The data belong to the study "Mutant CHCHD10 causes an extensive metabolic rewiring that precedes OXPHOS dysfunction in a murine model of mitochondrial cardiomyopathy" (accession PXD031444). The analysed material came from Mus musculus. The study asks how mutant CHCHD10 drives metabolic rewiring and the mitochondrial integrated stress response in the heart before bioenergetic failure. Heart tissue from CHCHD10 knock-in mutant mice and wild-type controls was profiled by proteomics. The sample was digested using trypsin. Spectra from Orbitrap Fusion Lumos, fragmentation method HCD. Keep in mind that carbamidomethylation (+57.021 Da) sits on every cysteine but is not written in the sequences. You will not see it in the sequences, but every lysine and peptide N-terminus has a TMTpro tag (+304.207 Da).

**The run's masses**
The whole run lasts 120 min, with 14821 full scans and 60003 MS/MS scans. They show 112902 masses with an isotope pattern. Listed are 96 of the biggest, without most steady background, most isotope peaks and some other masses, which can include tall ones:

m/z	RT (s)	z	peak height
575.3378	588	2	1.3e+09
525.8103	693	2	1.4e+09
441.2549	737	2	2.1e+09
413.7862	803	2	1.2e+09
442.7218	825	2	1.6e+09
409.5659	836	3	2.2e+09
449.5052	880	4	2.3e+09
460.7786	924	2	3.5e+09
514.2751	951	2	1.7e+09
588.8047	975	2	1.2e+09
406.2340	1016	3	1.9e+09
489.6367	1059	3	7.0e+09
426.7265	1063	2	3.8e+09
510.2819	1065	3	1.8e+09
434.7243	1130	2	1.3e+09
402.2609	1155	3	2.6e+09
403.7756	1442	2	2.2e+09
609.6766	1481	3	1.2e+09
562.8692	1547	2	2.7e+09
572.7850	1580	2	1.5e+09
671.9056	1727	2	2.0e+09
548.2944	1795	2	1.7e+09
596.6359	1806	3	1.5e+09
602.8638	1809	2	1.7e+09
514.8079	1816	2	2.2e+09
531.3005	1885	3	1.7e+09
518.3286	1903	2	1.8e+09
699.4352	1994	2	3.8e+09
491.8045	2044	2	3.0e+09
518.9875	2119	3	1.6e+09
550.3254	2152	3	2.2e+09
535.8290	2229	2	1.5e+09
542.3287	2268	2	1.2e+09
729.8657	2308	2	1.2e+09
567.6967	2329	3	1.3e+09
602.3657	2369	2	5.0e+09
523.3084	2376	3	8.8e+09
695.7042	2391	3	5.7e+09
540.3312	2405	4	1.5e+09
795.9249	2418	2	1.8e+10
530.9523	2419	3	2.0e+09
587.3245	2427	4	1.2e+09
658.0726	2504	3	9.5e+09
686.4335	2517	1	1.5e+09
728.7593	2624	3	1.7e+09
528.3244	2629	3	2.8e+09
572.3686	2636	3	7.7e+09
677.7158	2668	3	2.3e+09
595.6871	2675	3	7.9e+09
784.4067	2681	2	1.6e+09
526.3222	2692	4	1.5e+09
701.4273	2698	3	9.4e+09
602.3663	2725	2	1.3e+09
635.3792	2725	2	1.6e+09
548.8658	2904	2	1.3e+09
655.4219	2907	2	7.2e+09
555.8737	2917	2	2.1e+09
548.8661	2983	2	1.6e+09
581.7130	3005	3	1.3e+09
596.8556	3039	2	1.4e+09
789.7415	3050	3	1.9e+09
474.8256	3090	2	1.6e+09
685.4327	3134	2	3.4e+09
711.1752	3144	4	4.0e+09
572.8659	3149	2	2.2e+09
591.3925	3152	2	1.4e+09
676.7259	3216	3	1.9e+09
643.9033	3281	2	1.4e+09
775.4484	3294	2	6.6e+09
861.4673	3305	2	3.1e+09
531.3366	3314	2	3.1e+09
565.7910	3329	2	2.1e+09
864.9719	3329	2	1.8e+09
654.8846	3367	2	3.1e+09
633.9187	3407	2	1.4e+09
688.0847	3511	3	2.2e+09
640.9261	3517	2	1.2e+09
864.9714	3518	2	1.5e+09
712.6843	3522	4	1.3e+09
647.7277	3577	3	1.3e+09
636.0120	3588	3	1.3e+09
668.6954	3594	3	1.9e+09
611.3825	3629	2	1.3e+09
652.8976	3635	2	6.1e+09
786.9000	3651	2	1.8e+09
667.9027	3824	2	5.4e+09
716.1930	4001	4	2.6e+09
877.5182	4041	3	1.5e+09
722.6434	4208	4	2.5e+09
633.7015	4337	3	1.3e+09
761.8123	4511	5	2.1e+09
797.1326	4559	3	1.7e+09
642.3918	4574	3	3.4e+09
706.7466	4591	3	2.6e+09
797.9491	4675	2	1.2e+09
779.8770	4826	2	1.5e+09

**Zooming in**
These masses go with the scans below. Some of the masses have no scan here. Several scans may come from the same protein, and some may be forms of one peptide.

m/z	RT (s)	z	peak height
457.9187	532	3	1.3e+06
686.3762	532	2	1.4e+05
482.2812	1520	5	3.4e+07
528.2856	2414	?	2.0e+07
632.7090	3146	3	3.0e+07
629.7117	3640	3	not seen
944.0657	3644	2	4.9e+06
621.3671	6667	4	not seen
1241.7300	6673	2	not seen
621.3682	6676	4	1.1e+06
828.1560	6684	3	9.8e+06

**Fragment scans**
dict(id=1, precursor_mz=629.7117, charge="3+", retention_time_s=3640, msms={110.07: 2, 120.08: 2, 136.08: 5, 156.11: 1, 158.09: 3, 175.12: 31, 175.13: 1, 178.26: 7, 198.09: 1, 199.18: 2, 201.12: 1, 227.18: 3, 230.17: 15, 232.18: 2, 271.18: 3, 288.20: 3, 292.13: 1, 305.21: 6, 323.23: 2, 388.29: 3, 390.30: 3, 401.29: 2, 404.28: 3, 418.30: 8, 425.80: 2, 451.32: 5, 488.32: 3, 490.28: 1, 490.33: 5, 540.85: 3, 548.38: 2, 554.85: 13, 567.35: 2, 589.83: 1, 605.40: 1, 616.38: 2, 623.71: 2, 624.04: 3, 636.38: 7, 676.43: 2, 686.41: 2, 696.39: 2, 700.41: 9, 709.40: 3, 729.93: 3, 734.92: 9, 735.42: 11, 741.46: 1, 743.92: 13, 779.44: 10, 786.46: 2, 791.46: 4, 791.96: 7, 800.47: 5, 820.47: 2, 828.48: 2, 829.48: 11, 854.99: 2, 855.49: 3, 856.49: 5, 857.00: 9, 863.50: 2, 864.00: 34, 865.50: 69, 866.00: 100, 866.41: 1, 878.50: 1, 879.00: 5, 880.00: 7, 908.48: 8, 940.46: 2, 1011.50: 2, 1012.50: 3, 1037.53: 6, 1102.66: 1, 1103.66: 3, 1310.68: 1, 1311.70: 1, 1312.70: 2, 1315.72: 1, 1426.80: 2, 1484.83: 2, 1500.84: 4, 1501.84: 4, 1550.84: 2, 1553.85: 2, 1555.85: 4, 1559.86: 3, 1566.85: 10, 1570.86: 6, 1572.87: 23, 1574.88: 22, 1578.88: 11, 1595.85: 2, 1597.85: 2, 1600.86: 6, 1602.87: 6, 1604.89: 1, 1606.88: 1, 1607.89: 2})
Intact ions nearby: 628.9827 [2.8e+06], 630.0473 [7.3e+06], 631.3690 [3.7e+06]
Annotated peaks: 136.08 immonium Y, 158.09 y1-NH3, 175.12 y1, 271.18 y2-NH3, 288.20 y2, 305.21 intact tag, 390.30 a1, 401.29 y3, 418.30 b1, 425.80 b2++, 488.32 y4, 490.33 b3++, 554.85 b4++, 616.38 y5, 623.71 parent-H2O+++, 624.04 parent-NH3+++, 636.38 b5++, 700.41 b6++, 734.92 b7-H2O++, 735.42 y9++, 743.92 b7++, 779.44 y6, 791.46 b8-H2O++, 791.96 b8-H2O++ iso1, 800.47 b8++, 908.48 y7, 1037.53 y8
ID: LKEEYQSLIR (prob. 0.99)

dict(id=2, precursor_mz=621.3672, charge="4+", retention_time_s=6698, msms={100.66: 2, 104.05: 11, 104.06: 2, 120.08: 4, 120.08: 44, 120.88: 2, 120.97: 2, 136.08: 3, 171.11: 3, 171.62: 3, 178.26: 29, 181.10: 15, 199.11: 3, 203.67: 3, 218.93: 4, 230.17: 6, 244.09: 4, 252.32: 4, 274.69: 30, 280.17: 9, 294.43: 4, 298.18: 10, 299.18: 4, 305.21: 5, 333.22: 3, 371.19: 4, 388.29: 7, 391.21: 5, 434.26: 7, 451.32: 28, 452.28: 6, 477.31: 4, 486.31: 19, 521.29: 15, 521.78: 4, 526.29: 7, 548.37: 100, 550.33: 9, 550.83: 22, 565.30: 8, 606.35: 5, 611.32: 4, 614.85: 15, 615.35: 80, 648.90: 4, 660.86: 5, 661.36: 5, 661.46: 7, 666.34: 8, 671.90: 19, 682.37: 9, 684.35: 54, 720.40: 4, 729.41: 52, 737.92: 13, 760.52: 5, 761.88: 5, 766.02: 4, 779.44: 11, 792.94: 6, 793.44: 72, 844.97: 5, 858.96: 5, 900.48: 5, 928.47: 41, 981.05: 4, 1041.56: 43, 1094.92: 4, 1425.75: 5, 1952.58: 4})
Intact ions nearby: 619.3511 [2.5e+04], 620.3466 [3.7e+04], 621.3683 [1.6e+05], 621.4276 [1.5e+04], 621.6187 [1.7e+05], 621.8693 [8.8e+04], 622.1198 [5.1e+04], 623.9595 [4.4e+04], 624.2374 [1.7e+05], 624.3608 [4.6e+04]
Annotated peaks: 120.08 immonium F, 136.08 immonium Y, 171.11 int. PT-CO, 181.10 int. PT-H2O, 199.11 int. PT, 274.69 y2++, 280.17 int. PTV-H2O, 298.18 int. PTV, 305.21 intact tag, 371.19 int. DGVV, 434.26 b1, 451.32 y1, 521.29 b2, 526.29 int. PTVID, 548.37 y2, 661.46 y3, 666.34 b3-H2O, 684.35 b3, 760.52 y4, 900.48 a5, 928.47 b5, 1041.56 b6
ID: ESYPFLPTVIDGVVLPK (prob. 0.99)

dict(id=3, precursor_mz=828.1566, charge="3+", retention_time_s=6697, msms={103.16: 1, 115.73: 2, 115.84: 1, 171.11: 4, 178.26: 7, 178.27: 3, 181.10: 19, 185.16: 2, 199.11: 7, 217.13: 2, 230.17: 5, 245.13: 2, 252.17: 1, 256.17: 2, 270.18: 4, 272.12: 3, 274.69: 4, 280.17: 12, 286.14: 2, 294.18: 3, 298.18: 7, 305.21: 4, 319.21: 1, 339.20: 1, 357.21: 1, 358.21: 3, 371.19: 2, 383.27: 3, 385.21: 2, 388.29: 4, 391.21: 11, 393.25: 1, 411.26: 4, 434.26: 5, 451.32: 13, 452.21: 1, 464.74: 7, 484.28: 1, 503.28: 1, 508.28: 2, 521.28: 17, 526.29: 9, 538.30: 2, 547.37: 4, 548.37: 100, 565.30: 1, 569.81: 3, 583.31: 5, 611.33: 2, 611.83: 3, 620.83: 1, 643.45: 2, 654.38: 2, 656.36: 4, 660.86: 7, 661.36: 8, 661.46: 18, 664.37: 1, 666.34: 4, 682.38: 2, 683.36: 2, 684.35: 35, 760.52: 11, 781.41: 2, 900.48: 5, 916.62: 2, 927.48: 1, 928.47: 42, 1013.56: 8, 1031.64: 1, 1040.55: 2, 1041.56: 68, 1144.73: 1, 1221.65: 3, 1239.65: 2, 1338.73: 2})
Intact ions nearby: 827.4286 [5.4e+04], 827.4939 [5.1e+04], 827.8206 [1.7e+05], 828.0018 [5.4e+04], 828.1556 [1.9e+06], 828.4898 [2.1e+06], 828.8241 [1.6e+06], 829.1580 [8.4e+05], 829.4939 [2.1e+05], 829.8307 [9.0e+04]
Same neutral mass as scan 2, in a different charge state and at about the same time. The peaks in common include scan 2's b3, b5, b6, y1, y2, y2++, y3 and y4.
Annotated peaks: 171.11 int. PT-CO, 181.10 int. PT-H2O, 199.11 int. PT, 217.13 int. PF-CO, 245.13 int. PF, 256.17 int. GVV, 272.12 int. DGV, 274.69 y2++, 280.17 int. PTV-H2O, 286.14 int. IDG, 298.18 int. PTV, 305.21 intact tag, 358.21 int. PFL, 371.19 int. DGVV, 385.21 int. VIDG, 411.26 int. LPTV, 434.26 b1, 451.32 y1, 503.28 b2-H2O, 521.28 b2, 526.29 int. PTVID, 548.37 y2, 583.31 int. PTVIDG, 643.45 y3-H2O, 656.36 a3, 661.46 y3, 666.34 b3-H2O, 684.35 b3, 760.52 y4, 781.41 b4, 900.48 a5, 916.62 y6, 928.47 b5, 1013.56 a6, 1031.64 y7, 1041.56 b6, 1144.73 y8, 1221.65 b8-H2O, 1239.65 b8, 1338.73 b9
ID: ESYPFLPTVIDGVVLPK (prob. 0.99)

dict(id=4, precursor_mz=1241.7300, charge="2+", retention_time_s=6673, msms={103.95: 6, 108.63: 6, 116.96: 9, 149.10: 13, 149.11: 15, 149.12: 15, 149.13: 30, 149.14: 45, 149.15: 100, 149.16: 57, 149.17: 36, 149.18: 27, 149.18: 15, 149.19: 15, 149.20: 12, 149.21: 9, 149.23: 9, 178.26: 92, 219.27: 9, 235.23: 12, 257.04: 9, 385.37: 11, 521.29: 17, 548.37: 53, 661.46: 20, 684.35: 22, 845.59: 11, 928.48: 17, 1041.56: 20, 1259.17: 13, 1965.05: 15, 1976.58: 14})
The same neutral mass as scan 3, at another charge and at about the same time. The peaks in common include that scan's b2, b3, b5, b6, y2 and y3.
Annotated peaks: 521.29 b2, 548.37 y2, 661.46 y3, 684.35 b3, 928.48 b5, 1041.56 b6
ID: ESYPFLPTVIDGVVLPK (prob. 0.90)

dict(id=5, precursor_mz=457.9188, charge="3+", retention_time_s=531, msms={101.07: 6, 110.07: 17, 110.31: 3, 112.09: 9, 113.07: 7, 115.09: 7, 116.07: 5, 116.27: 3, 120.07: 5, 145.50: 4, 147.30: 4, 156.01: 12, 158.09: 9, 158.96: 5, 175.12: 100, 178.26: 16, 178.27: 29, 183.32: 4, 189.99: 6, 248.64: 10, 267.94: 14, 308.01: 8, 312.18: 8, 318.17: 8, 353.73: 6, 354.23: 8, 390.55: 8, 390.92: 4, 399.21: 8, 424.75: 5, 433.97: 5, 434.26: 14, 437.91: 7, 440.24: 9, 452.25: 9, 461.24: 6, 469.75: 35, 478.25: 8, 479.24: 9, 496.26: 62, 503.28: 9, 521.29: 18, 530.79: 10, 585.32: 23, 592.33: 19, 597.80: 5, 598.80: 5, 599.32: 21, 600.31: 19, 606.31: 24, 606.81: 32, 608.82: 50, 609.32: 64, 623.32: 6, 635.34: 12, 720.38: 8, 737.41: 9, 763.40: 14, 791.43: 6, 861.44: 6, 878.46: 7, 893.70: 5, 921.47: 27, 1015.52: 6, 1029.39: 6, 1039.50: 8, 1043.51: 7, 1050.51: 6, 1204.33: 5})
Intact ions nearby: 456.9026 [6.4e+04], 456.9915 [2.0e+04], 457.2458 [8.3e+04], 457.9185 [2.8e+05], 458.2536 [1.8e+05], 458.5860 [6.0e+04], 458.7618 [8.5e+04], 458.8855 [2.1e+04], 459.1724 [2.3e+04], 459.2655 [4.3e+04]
Annotated peaks: 101.07 immonium Q, 110.07 immonium H, 112.09 immonium R-NH3, 158.09 y1-NH3, 175.12 y1, 248.64 y4++, 312.18 y2, 318.17 y5-NH3++, 399.21 y3, 434.26 b1, 452.25 parent-NH3+++, 461.24 y8-NH3++, 469.75 y8++, 478.25 y4-H2O, 479.24 y4-NH3, 496.26 y4, 503.28 b2-H2O, 521.29 b2, 530.79 b7++, 592.33 b3, 599.32 b8++, 635.34 y5-NH3, 720.38 b4, 763.40 y6-NH3, 921.47 y8-NH3
ID: ESAQRPSHR (prob. 0.99)

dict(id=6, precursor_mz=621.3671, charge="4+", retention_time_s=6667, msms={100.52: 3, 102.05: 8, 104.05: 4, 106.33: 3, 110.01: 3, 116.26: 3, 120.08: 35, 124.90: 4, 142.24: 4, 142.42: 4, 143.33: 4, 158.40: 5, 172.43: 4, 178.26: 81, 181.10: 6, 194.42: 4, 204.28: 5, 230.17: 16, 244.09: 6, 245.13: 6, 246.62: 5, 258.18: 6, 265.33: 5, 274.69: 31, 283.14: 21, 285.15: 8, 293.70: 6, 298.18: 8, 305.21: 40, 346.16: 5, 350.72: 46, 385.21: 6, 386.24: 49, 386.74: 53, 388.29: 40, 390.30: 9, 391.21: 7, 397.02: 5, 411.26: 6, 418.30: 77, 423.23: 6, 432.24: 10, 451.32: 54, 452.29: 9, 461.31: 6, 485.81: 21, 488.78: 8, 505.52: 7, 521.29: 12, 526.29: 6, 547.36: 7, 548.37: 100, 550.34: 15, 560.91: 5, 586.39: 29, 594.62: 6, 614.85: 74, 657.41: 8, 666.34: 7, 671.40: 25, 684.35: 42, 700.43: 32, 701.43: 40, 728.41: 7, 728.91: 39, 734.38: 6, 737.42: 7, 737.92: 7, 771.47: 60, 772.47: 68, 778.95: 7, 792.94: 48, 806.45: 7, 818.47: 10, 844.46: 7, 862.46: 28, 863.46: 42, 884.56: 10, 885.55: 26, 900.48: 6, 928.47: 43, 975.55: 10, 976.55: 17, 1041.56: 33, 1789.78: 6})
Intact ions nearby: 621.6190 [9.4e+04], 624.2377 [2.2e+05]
The same precursor as scan 2. Recurring here: that scan's b2, b3, b5, b6, y1, y2 and y2++.
Annotated peaks: 102.05 immonium E, 120.08 immonium F, 274.69 y2++, 298.18 int. PTV, 305.21 intact tag, 385.21 int. VIDG, 411.26 int. LPTV, 451.32 y1, 521.29 b2, 526.29 int. PTVID, 548.37 y2, 666.34 b3-H2O, 684.35 b3, 900.48 a5, 928.47 b5, 1041.56 b6
ID: ESYPFLPTVIDGVVLPK (prob. 0.90)

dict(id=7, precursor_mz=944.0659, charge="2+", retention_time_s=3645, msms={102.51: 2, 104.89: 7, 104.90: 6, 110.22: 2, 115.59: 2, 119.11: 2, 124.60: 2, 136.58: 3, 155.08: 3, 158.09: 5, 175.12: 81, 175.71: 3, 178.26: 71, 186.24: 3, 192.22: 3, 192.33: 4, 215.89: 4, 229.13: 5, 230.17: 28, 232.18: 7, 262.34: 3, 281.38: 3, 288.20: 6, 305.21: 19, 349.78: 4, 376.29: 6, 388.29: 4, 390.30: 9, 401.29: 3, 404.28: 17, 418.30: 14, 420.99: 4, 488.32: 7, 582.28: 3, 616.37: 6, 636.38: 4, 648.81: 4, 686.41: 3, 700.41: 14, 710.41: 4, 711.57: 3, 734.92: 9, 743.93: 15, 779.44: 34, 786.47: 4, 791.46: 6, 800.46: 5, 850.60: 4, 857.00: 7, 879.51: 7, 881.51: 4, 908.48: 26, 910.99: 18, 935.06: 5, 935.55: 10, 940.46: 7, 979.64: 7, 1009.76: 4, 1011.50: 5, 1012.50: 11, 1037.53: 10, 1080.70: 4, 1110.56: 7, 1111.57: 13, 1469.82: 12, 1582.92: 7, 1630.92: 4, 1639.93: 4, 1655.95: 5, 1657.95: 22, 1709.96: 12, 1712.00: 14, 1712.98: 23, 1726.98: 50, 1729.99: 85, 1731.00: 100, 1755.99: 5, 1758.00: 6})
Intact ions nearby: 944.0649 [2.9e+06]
Same neutral mass as scan 1, at another charge and at about the same time. Shared peaks include scan 1's y1, y2, y3, y4, y5, y6, y7 and y8.
Annotated peaks: 158.09 y1-NH3, 175.12 y1, 288.20 y2, 305.21 intact tag, 390.30 a1, 401.29 y3, 418.30 b1, 488.32 y4, 616.37 y5, 636.38 b5++, 700.41 b6++, 734.92 b7-H2O++, 743.93 b7++, 779.44 y6, 791.46 b8-H2O++, 800.46 b8++, 850.60 b2, 857.00 b9++, 908.48 y7, 935.06 parent-H2O++, 935.55 parent-NH3++, 979.64 b3, 1037.53 y8, 1469.82 y9
ID: LKEEYQSLIR (prob. 0.99)

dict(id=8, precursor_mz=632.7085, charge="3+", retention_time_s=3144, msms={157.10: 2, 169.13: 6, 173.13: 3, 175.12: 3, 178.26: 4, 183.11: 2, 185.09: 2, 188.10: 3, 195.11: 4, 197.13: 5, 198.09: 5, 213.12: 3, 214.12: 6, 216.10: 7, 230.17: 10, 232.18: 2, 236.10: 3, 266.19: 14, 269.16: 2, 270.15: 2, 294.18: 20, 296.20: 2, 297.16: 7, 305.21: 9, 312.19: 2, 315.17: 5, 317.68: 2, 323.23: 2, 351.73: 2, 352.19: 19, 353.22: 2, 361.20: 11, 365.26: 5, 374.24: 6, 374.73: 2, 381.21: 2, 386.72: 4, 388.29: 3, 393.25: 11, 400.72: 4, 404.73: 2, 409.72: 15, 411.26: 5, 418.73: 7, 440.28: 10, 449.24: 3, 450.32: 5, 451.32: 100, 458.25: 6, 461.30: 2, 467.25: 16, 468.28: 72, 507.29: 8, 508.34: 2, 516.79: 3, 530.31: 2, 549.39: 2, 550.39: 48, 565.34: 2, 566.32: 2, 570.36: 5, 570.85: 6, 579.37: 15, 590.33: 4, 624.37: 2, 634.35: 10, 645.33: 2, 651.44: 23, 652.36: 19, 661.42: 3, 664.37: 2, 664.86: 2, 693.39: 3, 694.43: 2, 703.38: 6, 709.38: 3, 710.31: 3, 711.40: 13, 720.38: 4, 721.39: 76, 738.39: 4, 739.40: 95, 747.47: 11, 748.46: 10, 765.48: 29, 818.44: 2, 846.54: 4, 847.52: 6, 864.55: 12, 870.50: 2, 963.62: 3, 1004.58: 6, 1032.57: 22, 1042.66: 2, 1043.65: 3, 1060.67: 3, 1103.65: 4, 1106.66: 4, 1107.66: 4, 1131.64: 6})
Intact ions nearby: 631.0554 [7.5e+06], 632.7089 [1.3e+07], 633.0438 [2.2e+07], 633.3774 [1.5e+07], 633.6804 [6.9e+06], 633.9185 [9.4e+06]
Annotated peaks: 157.10 int. PS-CO, 169.13 int. PV-CO, 185.09 int. PS, 188.10 int. NT-CO, 195.11 int. PP, 197.13 int. PV, 198.09 int. NT-H2O, 214.12 int. VN, 216.10 int. NT, 294.18 int. PPV, 296.20 int. PVV, 297.16 int. VNT-H2O, 305.21 intact tag, 315.17 int. VNT, 374.24 y4-H2O++, 374.73 y4-NH3++, 381.21 int. SPPV, 393.25 int. PPVV, 440.28 a1, 451.32 y1, 468.28 b1, 507.29 int. PPVVN, 550.39 y2, 570.36 y8-H2O++, 570.85 y8-NH3++, 579.37 y8++, 624.37 a3, 634.35 b3-H2O, 651.44 y3, 652.36 b3, 711.40 a4, 721.39 b4-H2O, 739.40 b4, 747.47 y4-H2O, 748.46 y4-NH3, 765.48 y4, 818.44 b5-H2O, 846.54 y5-H2O, 847.52 y5-NH3, 864.55 y5, 963.62 y6, 1004.58 a7, 1032.57 b7, 1042.66 y7-H2O, 1043.65 y7-NH3, 1060.67 y7, 1103.65 a8, 1131.64 b8
ID: YPSSPPVVNTVK (prob. 0.99)

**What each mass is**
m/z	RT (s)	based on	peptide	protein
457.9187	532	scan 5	ESAQRPSHR	Ces1d
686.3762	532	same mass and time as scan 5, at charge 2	ESAQRPSHR	Ces1d
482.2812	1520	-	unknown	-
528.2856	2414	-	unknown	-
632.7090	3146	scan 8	YPSSPPVVNTVK	Ces1d
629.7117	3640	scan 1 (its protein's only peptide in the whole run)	LKEEYQSLIR	Ufc1 (rests on one peptide)
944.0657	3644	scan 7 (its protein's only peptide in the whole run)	LKEEYQSLIR	Ufc1 (rests on one peptide)
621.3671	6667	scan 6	ESYPFLPTVIDGVVLPK	Ces1d
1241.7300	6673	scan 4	ESYPFLPTVIDGVVLPK	Ces1d
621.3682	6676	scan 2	ESYPFLPTVIDGVVLPK	Ces1d
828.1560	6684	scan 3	ESYPFLPTVIDGVVLPK	Ces1d

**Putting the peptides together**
- Scans 2, 3, 4, 5, 6 and 8: 3 peptides of Carboxylesterase 1D (Ces1d, Q8VCT4). These scans cover residues 19-30, 313-329 and 552-560 of its 565 residues.